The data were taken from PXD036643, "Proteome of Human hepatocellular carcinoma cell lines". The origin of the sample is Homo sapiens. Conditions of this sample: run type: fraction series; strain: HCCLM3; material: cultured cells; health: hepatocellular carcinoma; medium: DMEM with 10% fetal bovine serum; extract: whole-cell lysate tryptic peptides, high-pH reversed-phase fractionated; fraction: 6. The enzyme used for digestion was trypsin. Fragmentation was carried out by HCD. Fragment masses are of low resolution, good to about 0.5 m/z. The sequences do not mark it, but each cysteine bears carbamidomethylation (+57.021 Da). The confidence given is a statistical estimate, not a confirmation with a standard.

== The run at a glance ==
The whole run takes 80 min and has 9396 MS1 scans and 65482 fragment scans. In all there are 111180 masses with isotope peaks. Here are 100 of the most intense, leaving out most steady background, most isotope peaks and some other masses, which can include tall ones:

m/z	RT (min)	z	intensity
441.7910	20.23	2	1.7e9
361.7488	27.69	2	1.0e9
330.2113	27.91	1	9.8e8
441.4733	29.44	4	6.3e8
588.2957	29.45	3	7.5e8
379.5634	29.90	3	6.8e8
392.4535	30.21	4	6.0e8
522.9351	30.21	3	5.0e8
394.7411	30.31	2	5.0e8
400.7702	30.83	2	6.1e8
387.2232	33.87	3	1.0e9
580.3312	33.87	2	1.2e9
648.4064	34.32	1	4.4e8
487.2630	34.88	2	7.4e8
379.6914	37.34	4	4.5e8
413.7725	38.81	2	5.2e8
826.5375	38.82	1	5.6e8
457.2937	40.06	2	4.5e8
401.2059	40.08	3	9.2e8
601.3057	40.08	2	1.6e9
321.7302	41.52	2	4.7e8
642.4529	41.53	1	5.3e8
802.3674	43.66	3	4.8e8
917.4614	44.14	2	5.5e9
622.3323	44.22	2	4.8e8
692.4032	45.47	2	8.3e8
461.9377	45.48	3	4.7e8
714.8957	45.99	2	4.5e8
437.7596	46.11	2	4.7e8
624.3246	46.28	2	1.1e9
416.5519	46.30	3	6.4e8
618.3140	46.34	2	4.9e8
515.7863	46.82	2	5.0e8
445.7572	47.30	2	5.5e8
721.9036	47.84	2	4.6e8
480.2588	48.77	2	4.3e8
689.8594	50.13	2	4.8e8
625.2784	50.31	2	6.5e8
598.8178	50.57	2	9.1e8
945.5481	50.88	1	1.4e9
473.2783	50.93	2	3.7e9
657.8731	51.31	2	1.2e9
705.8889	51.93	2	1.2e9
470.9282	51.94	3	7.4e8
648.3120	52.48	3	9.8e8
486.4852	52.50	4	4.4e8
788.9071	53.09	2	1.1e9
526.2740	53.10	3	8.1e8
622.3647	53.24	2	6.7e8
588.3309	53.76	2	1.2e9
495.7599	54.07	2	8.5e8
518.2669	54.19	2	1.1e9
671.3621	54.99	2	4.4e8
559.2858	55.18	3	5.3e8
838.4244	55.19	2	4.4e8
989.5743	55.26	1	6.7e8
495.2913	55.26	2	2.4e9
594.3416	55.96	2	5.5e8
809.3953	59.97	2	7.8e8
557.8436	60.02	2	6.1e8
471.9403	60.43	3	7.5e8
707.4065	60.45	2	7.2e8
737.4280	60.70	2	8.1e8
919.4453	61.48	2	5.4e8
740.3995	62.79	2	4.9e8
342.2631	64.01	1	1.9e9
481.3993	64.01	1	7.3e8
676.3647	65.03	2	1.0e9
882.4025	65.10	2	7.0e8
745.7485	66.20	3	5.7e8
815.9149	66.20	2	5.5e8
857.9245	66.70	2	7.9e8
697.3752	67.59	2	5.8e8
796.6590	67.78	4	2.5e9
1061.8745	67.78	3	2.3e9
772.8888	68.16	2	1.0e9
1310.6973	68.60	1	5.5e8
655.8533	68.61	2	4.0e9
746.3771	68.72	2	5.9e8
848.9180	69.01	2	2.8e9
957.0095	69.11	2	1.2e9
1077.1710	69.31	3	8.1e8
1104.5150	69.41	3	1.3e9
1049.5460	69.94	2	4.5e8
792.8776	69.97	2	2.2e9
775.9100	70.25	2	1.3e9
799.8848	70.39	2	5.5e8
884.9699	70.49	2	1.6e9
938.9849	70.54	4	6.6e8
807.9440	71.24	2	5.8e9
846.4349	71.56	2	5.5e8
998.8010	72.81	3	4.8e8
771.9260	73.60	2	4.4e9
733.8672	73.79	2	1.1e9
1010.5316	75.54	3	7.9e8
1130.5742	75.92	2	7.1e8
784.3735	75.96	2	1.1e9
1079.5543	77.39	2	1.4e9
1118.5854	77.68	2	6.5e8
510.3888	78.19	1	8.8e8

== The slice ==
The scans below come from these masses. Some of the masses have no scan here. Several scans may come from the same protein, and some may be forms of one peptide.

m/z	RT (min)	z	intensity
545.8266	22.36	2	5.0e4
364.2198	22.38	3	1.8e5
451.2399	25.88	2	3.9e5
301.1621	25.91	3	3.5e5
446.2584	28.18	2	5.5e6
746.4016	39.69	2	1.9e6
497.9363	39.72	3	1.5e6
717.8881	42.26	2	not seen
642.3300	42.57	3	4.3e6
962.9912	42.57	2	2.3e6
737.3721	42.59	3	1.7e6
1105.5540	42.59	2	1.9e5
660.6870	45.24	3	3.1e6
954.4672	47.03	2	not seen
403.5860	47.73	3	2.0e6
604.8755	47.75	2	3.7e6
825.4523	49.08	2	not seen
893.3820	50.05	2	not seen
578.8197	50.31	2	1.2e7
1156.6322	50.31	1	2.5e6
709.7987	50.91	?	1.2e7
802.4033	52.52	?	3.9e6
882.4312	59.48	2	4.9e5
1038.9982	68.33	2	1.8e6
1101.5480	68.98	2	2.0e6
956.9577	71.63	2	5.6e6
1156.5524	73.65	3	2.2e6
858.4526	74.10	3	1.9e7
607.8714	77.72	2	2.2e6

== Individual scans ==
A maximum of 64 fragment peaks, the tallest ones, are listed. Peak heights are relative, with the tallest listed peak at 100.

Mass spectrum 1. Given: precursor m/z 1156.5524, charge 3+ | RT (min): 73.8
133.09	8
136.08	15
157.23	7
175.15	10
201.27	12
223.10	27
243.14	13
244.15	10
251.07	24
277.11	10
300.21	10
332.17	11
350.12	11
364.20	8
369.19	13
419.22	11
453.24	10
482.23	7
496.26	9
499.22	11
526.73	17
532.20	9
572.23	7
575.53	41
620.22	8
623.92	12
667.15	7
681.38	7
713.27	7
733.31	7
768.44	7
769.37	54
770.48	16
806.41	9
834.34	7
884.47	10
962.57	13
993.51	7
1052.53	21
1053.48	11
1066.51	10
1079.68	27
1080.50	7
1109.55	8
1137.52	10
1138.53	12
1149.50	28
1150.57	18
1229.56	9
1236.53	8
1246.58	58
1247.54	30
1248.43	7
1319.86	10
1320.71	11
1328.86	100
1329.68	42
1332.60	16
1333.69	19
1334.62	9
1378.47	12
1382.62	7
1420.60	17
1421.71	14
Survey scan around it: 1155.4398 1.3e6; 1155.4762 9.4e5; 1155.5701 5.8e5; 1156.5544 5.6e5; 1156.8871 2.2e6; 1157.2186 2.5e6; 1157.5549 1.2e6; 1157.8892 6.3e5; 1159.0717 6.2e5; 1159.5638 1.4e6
Fragment matches: y25++ = 1328.86 | y11+ = 1246.58 | y6+ = 769.37 | y10++ = 575.53 | y11+ isotope = 1247.54 | y10+ = 1149.50 | a2+ = 223.10 | b2+ = 251.07 | y9+ = 1052.53 | y12+ = 1333.69 | y10+ isotope = 1150.57 | y9++ = 526.73 | y13+ = 1420.60 | b12+ = 1332.60 | y6+ isotope = 770.48 | immonium Y = 136.08 | y13+ isotope = 1421.71 | y26++ = 1378.47 | y11++ = 623.92 | y9+ isotope = 1053.48 | y7+ = 884.47 | y1+ = 175.15 | y21++ = 1137.52 | b5-H2O+ = 532.20 | y4+ = 496.26 | y11-NH3+ = 1229.56 | y12+ isotope = 1334.62 | b3+ = 364.20 | y23++ = 1236.53 | b6+ = 713.27
Best match: SYIEGYVPSQADVAVFEAVSSPPPADLCHALR, carrying a sodium ion in place of a proton (+21.982 Da) at an undetermined site (confidence 90%)

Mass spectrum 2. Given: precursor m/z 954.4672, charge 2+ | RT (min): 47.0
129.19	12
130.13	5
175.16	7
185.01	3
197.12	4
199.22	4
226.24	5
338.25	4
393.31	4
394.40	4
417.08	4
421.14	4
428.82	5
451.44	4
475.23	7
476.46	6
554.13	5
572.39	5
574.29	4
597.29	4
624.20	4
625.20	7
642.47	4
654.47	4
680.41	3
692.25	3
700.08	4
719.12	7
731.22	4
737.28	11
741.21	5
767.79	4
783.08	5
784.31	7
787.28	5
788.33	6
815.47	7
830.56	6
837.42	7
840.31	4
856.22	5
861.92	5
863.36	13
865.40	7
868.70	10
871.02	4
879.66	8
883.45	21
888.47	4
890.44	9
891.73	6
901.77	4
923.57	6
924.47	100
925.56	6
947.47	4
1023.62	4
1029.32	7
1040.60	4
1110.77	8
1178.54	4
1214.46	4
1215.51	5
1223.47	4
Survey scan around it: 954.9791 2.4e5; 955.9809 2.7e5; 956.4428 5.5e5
Fragment matches: y7+ = 868.70 | y1+ = 175.16 | y5-H2O+ = 642.47
Best match: IGHFEFHGDHALLCVR (confidence 90%)

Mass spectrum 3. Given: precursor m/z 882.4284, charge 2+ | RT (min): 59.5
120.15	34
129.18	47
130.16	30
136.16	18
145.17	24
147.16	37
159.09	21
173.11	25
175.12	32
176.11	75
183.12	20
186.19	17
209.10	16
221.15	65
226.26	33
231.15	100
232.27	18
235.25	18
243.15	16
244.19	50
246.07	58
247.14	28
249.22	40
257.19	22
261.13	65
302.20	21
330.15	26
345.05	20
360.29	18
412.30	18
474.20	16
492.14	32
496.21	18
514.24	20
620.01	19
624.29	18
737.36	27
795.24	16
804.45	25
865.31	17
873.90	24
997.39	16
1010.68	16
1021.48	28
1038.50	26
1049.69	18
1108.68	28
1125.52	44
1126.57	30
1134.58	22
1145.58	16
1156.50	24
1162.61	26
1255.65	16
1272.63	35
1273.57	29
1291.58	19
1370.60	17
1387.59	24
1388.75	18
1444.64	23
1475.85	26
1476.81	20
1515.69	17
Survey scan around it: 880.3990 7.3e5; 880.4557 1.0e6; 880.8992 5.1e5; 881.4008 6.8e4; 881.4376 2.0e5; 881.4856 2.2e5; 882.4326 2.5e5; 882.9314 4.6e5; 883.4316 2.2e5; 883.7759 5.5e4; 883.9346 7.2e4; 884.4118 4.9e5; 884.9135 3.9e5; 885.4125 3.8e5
Fragment matches: no ion series assigned
Best match: no peptide assigned

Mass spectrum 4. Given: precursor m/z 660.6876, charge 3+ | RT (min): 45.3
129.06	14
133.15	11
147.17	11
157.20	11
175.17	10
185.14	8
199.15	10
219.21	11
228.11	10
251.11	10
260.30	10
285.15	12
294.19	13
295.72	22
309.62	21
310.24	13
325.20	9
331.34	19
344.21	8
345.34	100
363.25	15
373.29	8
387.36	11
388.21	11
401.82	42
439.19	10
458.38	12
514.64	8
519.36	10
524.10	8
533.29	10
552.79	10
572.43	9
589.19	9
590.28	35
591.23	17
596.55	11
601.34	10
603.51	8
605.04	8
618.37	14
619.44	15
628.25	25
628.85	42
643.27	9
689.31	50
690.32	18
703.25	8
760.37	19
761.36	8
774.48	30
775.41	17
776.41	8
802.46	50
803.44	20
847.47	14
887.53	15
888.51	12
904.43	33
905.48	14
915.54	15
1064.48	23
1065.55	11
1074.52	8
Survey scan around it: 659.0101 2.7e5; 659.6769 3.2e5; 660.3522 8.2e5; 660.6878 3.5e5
Fragment matches: b6++ = 345.34 | b6+ = 689.31 | b7+ = 802.46 | b7++ = 401.82 | y6+ = 590.28 | y10+ = 904.43 | a7+ = 774.48 | y11+ = 1064.48 | y6++ = 295.72 | b5++ = 309.62 | b7+ isotope = 803.44 | y8+ = 760.37 | b6+ isotope = 690.32 | y6+ isotope = 591.23 | y3+ or a3+ = 363.25 | b8+ = 915.54 | a8+ = 887.53 | y10+ isotope = 905.48 | y1-H2O+ = 129.06 | y9+ = 847.47 | b5+ = 618.37 | b2+ = 294.19 | y1+ = 147.17 | y11+ isotope = 1065.55 | b4++ = 260.30 | y5+ = 533.29 | b4+ = 519.36 | b5-NH3+ or b11-H2O++ = 601.34 | y12++ = 589.19 | y7+ = 703.25 | y8+ isotope = 761.36 | b3-H2O+ = 373.29
Best match: HRPQVAIICGSGLGGLTDK isolated at M+1 (confidence 90%); else GDLFGKALNLNTDFVSLR (confidence 5%)

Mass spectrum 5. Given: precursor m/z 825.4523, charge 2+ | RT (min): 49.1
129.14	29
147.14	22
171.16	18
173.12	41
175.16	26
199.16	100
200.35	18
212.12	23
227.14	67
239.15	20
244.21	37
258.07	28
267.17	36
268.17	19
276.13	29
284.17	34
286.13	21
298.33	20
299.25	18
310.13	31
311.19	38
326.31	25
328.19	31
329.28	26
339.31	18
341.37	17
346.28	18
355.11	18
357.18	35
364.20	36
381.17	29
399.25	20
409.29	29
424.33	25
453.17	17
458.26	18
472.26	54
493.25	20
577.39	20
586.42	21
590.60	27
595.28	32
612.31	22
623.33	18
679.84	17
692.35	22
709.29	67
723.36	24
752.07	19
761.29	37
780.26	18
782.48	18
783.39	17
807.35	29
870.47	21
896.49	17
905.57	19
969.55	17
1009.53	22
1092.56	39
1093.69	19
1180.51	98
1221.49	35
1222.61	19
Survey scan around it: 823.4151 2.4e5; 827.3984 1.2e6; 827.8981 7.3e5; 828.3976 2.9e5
Fragment matches: a2+ = 199.16 | y10+ = 1180.51 | b2+ = 227.14 | y4+ = 472.26 | y3-H2O+ = 357.18 | b3+ = 328.19 | b3-H2O+ = 310.13 | b4-H2O+ = 381.17 | y1-H2O+ = 129.14 | y2+ = 276.13 | y6+ = 723.36 | y1+ = 147.14 | y7+ = 870.47 | y5+ = 586.42 | b4+ = 399.25 | y8+ = 969.55
Best match: LLTAAPNVFHNPVEK (confidence 99%)

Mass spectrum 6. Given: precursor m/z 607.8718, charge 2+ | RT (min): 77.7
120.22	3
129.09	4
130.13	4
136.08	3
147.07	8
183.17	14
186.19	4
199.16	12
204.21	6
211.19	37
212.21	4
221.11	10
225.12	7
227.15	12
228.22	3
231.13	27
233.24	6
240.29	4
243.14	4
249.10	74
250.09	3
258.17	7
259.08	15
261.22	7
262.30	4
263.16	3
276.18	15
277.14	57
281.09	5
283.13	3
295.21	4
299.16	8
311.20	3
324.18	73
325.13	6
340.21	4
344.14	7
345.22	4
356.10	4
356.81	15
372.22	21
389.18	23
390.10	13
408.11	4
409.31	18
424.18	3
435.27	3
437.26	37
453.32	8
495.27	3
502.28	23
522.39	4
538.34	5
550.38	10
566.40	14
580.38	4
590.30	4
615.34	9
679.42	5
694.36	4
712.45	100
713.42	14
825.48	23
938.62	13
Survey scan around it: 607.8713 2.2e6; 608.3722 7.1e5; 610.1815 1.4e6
Fragment matches: y6+ = 712.45 | a2+ = 249.10 | b2+ = 277.14 | y7+ = 825.48 | y3+ = 389.18 | y4+ = 502.28 | y3-NH3+ or b3-H2O+ = 372.22 | y6++ = 356.81 | y2+ = 276.18 | b2-H2O+ or y2-NH3+ = 259.08 | b6+ = 713.42 | y8+ = 938.62 | y5+ = 615.34 | y5-H2O++ = 299.16 | y1+ = 147.07 | y2-H2O+ = 258.17 | y1-NH3+ = 130.13 | y1-H2O+ = 129.09 | y6-H2O+ = 694.36
Best match: EFLLPLLIEK (confidence 99%)

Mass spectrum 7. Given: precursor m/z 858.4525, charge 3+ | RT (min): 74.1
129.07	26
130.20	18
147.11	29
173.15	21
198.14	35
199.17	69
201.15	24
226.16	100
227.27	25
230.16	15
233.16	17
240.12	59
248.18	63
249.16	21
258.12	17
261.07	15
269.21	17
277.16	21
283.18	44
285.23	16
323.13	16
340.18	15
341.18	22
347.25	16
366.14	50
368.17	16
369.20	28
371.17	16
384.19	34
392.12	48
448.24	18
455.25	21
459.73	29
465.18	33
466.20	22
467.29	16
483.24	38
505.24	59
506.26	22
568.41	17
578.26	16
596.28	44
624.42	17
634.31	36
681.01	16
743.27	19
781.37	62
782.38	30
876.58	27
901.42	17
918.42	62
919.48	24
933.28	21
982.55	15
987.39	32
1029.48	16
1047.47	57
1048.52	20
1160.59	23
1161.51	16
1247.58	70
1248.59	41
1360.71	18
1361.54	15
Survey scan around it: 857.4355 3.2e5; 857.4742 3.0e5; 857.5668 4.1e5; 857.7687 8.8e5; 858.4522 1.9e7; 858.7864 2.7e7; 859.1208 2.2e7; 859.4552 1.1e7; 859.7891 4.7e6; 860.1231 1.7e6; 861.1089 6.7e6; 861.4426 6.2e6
Fragment matches: y11+ = 1247.58 | a2+ = 199.17 | y2+ = 248.18 | y7+ = 781.37 | y8+ = 918.42 | y5+ = 505.24 | y9+ = 1047.47 | y11+ isotope = 1248.59 | y6+ = 634.31 | y7+ isotope = 782.38 | y8++ = 459.73 | y1+ = 147.11 | y15++ = 876.58 | y1-H2O+ = 129.07 | y8+ isotope = 919.48 | y10+ = 1160.59 | y5+ isotope = 506.26 | y16++ = 933.28 | y9+ isotope = 1048.52 | y12+ = 1360.71 | y4+ = 448.24 | y11++ = 624.42 | y8-NH3+ = 901.42 | y10+ isotope = 1161.51 | y12++ = 681.01 | y3+ = 347.25 | y9-H2O+ = 1029.48 | y2-H2O+ = 230.16 | y17++ = 982.55 | y12+ isotope = 1361.54
Best match: LLPQGTVIFEDISIEHFEGTVTK (confidence 99%)

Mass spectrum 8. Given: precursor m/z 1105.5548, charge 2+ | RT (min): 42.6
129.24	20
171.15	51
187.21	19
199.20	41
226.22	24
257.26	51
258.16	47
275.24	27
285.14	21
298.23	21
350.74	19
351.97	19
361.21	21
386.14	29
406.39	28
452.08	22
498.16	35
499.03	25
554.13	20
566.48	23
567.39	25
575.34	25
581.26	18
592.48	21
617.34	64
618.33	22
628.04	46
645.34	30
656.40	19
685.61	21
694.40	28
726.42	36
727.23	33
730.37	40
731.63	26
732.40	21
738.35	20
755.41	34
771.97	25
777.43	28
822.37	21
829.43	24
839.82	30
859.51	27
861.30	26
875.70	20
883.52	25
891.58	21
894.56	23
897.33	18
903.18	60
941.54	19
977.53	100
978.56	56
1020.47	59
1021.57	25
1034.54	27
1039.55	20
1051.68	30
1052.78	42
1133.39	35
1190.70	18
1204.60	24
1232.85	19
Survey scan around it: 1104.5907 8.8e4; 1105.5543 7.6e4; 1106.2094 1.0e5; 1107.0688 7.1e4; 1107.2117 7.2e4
Fragment matches: b10+ = 1020.47 | y8+ = 978.56 | y2-H2O+ = 257.26 | a2+ = 171.15 | b2+ = 199.20 | b8+ = 755.41 | y2+ = 275.24 | b11++ = 567.39 | b10+ isotope = 1021.57 | b9+ = 883.52 | b7+ or y5+ = 618.33 | y7+ = 891.58 | y10+ = 1190.70
Best match: VVMSSGGHQHLVSCLETLQK (confidence 99%)

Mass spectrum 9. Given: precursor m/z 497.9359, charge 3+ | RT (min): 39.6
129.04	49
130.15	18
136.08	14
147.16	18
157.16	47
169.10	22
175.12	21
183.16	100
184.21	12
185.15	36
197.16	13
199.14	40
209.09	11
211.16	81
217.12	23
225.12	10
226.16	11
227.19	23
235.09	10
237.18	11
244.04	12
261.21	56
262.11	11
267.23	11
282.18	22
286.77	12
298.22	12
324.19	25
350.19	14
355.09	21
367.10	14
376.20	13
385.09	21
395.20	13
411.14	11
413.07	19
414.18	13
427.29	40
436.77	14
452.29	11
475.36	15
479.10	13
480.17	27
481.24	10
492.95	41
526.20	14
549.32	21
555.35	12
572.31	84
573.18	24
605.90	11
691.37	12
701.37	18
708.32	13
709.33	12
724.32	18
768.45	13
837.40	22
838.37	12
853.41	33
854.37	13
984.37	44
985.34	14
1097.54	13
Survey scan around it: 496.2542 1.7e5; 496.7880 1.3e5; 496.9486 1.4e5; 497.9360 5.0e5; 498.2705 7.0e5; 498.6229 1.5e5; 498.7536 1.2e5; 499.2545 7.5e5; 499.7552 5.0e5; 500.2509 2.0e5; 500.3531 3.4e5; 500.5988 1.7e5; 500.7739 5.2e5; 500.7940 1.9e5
Fragment matches: y5+ = 572.31 | y2+ = 261.21 | y1-H2O+ = 129.04 | a2+ = 157.16 | y9+ = 984.37 | y9++ = 492.95 | y8++ = 427.29 | b2+ = 185.15 | y8+ = 853.41 | y5+ isotope = 573.18 | b3+ = 282.18 | y10++ = 549.32 | y1+ = 147.16 | y4+ = 475.36 | y9+ isotope = 985.34 | y8+ isotope = 854.37 | b4+ = 395.20 | y10+ = 1097.54 | y3+ = 376.20 | y5++ = 286.77 | y6+ = 709.33 | y6-H2O+ = 691.37 | y11++ = 605.90
Best match: IAPLIMGSHPVDNK (confidence 99%)

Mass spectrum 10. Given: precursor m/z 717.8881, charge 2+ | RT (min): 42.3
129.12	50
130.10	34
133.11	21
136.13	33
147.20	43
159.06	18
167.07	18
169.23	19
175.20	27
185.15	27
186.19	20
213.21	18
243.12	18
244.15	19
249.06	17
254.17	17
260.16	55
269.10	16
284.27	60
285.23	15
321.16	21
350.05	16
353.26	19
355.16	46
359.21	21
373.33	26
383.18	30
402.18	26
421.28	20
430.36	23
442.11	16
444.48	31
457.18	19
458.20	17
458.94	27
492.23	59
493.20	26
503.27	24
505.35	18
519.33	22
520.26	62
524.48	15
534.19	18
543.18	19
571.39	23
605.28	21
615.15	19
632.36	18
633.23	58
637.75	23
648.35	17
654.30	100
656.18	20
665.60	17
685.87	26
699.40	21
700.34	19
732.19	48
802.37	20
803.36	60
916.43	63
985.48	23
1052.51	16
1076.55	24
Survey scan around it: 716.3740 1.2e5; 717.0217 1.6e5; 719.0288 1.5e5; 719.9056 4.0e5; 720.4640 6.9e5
Fragment matches: b9+ = 916.43 | b5+ = 520.26 | b8+ = 803.36 | a5+ = 492.23 | b6+ = 633.23 | y2+ = 260.16 | y1-H2O+ = 129.12 | b7+ = 732.19 | a4+ = 355.16 | y1+ = 147.20 | b4+ = 383.18 | b10+ = 1076.55 | y4+ = 519.33 | y3+ = 359.21 | y7+ = 802.37 | y5+ = 632.36 | y2-NH3+ = 243.12 | y9+ = 1052.51
Best match: MGGHHIVALCVLK (confidence 99%)

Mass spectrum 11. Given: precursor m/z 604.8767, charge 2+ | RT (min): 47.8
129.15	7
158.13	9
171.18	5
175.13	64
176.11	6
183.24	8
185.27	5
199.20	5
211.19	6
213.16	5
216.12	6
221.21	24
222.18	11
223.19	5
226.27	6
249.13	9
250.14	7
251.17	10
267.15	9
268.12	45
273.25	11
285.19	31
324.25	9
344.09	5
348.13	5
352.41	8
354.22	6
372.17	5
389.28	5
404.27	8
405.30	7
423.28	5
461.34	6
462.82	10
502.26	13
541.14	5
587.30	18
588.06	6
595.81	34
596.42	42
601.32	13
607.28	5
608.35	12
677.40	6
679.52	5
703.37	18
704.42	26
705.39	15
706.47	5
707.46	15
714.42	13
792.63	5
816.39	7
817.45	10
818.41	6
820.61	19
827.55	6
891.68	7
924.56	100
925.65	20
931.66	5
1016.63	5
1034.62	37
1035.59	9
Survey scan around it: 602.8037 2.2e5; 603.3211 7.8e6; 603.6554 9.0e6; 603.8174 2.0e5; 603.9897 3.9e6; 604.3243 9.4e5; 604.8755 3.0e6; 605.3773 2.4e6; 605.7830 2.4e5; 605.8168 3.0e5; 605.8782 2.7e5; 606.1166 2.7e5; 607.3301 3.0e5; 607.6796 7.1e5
Fragment matches: y8+ = 924.56 | y1+ = 175.13 | b2-NH3+ = 268.12 | b9+ = 1034.62 | precursor-H2O++ = 595.81 | b2+ = 285.19 | y8+ isotope = 925.65 | b7+ = 820.61 | b6+ = 707.46 | y4+ = 502.26 | y6+ = 714.42 | y5+ = 601.32 | b5+ = 608.35 | y8++ = 462.82 | b9+ isotope = 1035.59 | b2-H2O+ = 267.15 | y1-NH3+ = 158.13 | a8+ = 891.68 | a3+ = 354.22 | y7+ = 827.55 | y3-NH3+ = 372.17 | y3+ = 389.28 | a6+ = 679.52 | b9-H2O+ = 1016.63
Best match: QRPLLVLVDR (confidence 99%)

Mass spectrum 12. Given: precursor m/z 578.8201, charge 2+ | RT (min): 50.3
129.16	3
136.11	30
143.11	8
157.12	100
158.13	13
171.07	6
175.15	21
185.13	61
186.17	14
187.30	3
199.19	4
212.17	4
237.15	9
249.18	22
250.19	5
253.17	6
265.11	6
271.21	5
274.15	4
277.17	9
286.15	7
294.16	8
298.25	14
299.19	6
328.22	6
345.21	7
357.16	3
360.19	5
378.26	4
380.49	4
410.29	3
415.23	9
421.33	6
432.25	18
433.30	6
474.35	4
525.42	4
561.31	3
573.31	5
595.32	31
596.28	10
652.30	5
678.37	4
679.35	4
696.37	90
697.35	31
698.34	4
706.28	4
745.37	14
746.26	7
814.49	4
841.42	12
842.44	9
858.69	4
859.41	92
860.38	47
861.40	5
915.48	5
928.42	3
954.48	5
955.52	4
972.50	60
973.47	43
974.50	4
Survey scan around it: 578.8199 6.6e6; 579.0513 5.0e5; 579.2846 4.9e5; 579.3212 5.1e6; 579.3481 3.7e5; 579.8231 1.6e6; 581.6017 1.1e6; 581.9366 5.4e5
Fragment matches: a2+ or y1-H2O+ = 157.12 | y7+ = 859.41 | y6+ = 696.37 | b2+ = 185.13 | y8+ = 972.50 | y7+ isotope = 860.38 | y8+ isotope = 973.47 | y6+ isotope = 697.35 | y5+ = 595.32 | immonium Y = 136.11 | y1+ = 175.15 | y4+ = 432.25 | b3+ = 298.25 | y7-H2O+ or a8+ = 841.42 | y5+ isotope = 596.28 | y4-NH3+ = 415.23 | y3+ = 345.21 | y3-NH3+ = 328.22 | y2-NH3+ = 271.21 | y6-H2O+ = 678.37
Best match: AILYTYSGLR (confidence 99%)

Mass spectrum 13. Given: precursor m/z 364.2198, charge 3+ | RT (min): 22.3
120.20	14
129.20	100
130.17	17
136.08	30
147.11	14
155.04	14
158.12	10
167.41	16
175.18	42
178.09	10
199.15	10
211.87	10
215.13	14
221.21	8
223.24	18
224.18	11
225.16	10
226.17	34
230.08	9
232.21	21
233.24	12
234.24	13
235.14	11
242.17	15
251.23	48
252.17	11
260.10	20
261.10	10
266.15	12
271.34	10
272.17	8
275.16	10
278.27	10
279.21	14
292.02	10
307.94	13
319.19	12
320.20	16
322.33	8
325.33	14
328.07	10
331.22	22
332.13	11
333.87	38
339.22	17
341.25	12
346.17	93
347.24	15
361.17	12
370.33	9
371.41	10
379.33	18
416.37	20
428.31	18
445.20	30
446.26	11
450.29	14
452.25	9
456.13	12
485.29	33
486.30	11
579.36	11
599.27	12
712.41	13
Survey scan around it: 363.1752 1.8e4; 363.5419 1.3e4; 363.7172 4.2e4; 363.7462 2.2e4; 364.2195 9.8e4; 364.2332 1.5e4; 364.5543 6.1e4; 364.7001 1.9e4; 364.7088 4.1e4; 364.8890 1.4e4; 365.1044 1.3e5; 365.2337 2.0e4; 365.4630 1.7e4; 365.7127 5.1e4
Fragment matches: y1+ = 175.18 | y4+ = 445.20 | y3+ = 331.22 | y2+ = 232.21 | b3+ = 379.33 | b2+ = 242.17 | y2-NH3+ = 215.13 | y7+ = 712.41 | y6+ = 599.27 | y4+ isotope = 446.26 | y1-NH3+ = 158.12
Best match: KLHLGPNVGR (confidence 99%)

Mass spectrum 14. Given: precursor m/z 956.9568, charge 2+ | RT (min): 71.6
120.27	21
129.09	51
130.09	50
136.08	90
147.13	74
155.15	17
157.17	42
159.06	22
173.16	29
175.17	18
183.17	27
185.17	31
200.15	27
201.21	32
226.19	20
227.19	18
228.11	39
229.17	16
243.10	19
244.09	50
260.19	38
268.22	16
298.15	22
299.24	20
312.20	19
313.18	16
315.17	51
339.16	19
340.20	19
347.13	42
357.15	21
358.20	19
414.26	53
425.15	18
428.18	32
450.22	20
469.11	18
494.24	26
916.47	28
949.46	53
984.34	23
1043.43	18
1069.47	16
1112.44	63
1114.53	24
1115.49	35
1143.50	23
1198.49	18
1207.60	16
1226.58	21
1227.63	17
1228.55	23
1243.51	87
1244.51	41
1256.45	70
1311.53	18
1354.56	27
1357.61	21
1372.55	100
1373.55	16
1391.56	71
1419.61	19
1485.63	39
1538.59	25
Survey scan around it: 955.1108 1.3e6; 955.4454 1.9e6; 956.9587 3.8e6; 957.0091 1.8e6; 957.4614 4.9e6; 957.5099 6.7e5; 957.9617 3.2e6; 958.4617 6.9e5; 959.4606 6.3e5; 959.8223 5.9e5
Fragment matches: no ion series assigned
Best match: not identified

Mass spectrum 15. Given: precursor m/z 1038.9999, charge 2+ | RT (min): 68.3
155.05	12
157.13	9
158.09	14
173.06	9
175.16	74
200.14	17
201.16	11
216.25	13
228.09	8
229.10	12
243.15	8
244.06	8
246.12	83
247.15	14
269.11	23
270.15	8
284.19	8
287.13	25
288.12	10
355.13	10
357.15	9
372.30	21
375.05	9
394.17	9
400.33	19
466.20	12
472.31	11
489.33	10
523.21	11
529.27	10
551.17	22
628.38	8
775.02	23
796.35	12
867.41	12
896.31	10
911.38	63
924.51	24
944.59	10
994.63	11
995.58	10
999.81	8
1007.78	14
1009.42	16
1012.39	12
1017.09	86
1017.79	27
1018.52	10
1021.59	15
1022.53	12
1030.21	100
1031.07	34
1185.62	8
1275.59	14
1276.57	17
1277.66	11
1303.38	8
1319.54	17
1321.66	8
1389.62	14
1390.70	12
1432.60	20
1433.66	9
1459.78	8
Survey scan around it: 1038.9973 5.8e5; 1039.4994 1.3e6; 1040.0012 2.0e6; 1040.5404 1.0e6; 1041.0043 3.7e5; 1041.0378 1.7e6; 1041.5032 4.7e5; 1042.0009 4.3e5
Fragment matches: no ion series assigned
Best match: no reliable match

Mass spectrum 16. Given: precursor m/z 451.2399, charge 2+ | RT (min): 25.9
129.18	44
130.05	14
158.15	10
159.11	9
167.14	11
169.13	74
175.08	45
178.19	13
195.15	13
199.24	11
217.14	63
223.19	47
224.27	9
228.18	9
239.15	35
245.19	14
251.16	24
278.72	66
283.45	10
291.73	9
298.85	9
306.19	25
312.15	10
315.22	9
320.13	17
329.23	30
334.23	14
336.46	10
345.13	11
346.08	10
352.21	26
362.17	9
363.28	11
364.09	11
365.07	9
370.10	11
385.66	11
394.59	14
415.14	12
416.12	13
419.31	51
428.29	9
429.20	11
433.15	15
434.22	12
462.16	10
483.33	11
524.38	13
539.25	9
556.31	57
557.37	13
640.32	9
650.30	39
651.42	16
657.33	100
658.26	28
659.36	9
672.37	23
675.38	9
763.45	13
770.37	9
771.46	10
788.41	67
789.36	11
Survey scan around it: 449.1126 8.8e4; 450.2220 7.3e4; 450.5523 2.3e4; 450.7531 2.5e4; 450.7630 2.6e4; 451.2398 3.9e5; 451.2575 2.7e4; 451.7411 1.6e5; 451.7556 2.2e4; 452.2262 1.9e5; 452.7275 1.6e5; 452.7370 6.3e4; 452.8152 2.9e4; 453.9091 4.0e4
Fragment matches: y5+ = 657.33 | y6+ = 788.41 | y4++ = 278.72 | a2+ = 217.14 | y4+ = 556.31 | y3+ = 419.31 | y1+ = 175.08 | y5+ isotope = 658.26 | y2+ = 306.19 | b2+ = 245.19 | y4+ isotope = 557.37 | b4+ = 483.33 | y6+ isotope = 789.36 | y1-NH3+ = 158.15 | y5-NH3+ = 640.32 | y6-H2O+ = 770.37
Best match: IMTHLMR (confidence 99%)

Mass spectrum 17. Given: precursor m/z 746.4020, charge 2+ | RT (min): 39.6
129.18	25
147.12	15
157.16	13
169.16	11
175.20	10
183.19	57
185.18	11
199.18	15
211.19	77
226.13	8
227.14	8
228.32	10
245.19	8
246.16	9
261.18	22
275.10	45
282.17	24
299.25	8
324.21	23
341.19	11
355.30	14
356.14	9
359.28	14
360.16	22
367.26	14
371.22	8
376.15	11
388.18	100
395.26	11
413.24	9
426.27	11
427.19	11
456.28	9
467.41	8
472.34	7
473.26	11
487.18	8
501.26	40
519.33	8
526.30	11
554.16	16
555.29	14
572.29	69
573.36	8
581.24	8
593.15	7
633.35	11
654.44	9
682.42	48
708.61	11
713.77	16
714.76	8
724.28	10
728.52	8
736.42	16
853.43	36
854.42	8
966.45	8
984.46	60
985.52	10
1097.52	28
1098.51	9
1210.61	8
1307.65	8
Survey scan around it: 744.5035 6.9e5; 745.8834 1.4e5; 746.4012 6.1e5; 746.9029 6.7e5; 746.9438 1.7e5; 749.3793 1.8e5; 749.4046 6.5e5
The same neutral mass as scan 9, in a different charge state and at about the same time. Shared peaks include scan 9's y1+, y2+, y3+, y5+, y8+, y8++, y9+ and y10+.
Fragment matches: y5+ = 572.29 | y9+ = 984.46 | y8+ = 853.43 | y10+ = 1097.52 | y1-H2O+ = 129.18 | b3+ = 282.17 | y2+ = 261.18 | y1+ = 147.12 | a4+ = 367.26 | a2+ = 157.16 | y8++ = 427.19 | b4+ = 395.26 | b2+ = 185.18 | y3+ = 376.15 | y9+ isotope = 985.52 | y12++ = 654.44 | y10+ isotope = 1098.51 | y12+ = 1307.65 | y9-H2O+ = 966.45 | y11+ = 1210.61 | y8+ isotope = 854.42 | y5+ isotope = 573.36
Best match: IAPLIMGSHPVDNK (confidence 99%)

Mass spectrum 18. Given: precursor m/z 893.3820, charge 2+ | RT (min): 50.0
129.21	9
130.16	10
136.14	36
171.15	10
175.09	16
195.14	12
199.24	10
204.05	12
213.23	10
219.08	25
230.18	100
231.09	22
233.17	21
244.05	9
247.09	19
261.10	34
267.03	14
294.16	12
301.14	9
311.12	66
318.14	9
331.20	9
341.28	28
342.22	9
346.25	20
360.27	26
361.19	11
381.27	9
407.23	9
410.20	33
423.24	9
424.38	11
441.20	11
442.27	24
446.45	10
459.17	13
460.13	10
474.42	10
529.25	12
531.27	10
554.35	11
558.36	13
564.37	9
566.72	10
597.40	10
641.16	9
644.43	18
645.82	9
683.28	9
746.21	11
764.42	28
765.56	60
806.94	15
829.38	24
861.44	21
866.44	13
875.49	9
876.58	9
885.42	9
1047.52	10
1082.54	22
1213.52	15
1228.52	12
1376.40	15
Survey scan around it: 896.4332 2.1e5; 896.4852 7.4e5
Fragment matches: b2+ = 311.12 | b3+ = 410.20 | y3+ = 341.28 | y4+ = 442.27 | y9+ = 1082.54 | y6+ = 644.43 | y10+ = 1213.52 | y2+ = 204.05 | y5+ = 529.25 | y1-NH3+ = 130.16 | y1-H2O+ = 129.21
Best match: YM[+15.9949]VYMFQYDSTHGK (confidence 99%)

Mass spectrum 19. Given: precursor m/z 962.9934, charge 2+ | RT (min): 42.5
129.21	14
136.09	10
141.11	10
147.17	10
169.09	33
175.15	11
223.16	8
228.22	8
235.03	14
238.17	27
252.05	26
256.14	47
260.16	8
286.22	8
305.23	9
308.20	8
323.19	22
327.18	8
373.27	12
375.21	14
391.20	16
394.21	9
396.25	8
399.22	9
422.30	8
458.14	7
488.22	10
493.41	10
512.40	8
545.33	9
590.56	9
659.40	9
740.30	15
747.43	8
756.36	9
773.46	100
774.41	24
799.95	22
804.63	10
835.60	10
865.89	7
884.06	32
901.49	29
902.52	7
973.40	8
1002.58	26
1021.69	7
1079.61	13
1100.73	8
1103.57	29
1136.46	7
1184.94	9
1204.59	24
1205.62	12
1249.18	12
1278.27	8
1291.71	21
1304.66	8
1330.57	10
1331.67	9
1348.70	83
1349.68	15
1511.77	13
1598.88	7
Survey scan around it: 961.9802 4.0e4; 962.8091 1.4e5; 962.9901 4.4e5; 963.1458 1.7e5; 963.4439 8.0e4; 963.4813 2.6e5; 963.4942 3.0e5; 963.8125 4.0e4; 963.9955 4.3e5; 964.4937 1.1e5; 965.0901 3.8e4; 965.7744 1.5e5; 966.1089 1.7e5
Fragment matches: y7+ = 773.46 | y13+ = 1348.70 | b3+ = 256.14 | y17++ = 884.06 | y8+ = 901.49 | y10+ = 1103.57 | b3-H2O+ = 238.17 | y9+ = 1002.58 | y11+ = 1204.59 | y7+ isotope = 774.41 | y15++ = 799.95 | y12+ = 1291.71 | y13+ isotope = 1349.68 | y3+ = 375.21 | y14+ = 1511.77 | y11+ isotope = 1205.62 | y1+ = 175.15 | immonium Y = 136.09 | y4+ = 488.22 | b2-H2O+ = 141.11 | y16++ = 835.60 | y5+ = 545.33 | y7-NH3+ or y14++ = 756.36 | y6-NH3+ = 659.40 | y14-H2O++ = 747.43 | b4+ = 327.18 | a3+ = 228.22 | b5-H2O+ = 396.25 | y8+ isotope = 902.52 | y15+ = 1598.88
Best match: SAPASYGSTTTKPMGLLSR (confidence 99%)

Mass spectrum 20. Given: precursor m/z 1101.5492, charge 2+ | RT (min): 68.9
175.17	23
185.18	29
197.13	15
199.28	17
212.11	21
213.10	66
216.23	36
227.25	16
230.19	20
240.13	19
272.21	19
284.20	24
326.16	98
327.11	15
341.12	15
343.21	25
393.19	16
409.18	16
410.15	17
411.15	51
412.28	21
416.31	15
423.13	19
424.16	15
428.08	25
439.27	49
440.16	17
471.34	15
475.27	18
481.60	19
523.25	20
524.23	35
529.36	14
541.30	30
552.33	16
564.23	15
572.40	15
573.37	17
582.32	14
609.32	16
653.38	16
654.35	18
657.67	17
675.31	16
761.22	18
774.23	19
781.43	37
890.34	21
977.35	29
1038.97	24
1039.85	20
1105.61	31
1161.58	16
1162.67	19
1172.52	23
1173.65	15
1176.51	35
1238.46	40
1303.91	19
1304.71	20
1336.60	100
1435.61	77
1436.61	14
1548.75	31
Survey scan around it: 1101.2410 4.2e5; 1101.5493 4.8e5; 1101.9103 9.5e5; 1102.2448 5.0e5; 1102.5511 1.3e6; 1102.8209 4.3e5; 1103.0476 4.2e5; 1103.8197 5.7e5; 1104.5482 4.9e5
Fragment matches: y11+ = 1336.60 | y12+ = 1435.61 | b4-NH3+ = 411.15 | b2+ = 216.23 | y10+ = 1176.51 | b5-NH3+ = 524.23 | y13+ = 1548.75 | y9+ = 1105.61 | b5+ = 541.30 | y8+ = 977.35 | b4+ = 428.08 | y1+ = 175.17 | y7+ = 890.34 | b5-H2O+ = 523.25 | y2-NH3+ = 272.21 | y3+ = 475.27 | b6+ = 654.35 | b4-H2O+ = 410.15 | y5+ = 675.31 | y12+ isotope = 1436.61
Best match: TNPDLIIVCAQSSQSLWNR (confidence 99%)

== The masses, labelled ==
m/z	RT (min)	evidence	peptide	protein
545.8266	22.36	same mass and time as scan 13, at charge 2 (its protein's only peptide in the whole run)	KLHLGPNVGR	SPPL3 (rests on one peptide)
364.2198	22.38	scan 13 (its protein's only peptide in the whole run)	KLHLGPNVGR	SPPL3 (rests on one peptide)
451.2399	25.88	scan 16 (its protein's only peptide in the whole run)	IMTHLMR	MAP3K7 (rests on one peptide)
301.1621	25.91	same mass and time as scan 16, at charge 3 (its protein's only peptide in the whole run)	IMTHLMR	MAP3K7 (rests on one peptide)
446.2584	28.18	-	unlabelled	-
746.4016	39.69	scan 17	IAPLIMGSHPVDNK	MED1
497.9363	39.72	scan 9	IAPLIMGSHPVDNK	MED1
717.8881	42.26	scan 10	MGGHHIVALCVLK	HPRT1
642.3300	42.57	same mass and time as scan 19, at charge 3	SAPASYGSTTTKPMGLLSR	SCFD1
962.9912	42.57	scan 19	SAPASYGSTTTKPMGLLSR	SCFD1
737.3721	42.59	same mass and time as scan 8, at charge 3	VVMSSGGHQHLVSCLETLQK	MED1
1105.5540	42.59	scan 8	VVMSSGGHQHLVSCLETLQK	MED1
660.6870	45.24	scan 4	HRPQVAIICGSGLGGLTDK isolated at M+1	PNP
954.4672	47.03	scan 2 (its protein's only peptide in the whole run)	IGHFEFHGDHALLCVR	GPR180 (rests on one peptide)
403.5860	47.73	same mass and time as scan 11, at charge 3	QRPLLVLVDR	SCFD1
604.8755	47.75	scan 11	QRPLLVLVDR	SCFD1
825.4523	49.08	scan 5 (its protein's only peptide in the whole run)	LLTAAPNVFHNPVEK	MTERF2 (rests on one peptide)
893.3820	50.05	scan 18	YM[+15.9949]VYMFQYDSTHGK	GAPDH
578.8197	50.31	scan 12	AILYTYSGLR	CPSF7
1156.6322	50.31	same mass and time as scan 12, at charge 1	AILYTYSGLR	CPSF7
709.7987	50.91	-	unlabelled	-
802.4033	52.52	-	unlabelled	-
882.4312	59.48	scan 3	unlabelled	-
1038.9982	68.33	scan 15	unlabelled	-
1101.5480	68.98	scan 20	TNPDLIIVCAQSSQSLWNR	SMG5
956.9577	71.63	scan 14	unlabelled	-
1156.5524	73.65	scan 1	SYIEGYVPSQADVAVFEAVSSPPPADLCHALR with a sodium ion in place of a proton (+21.982 Da); the site is not settled	EEF1B2
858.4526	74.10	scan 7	LLPQGTVIFEDISIEHFEGTVTK	CSDE1
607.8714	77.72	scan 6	EFLLPLLIEK	MMS19

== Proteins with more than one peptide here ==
- Scans 8, 9 and 17: 2 peptides of Mediator of RNA polymerase II transcription subunit 1 (MED1, Q15648). These scans cover residues 48-67 and 270-283 of its 1581 residues.
- Scans 11 and 19: 2 peptides of Sec1 family domain-containing protein 1 (SCFD1, Q8WVM8). These scans cover residues 254-263 and 504-522 of its 642 residues.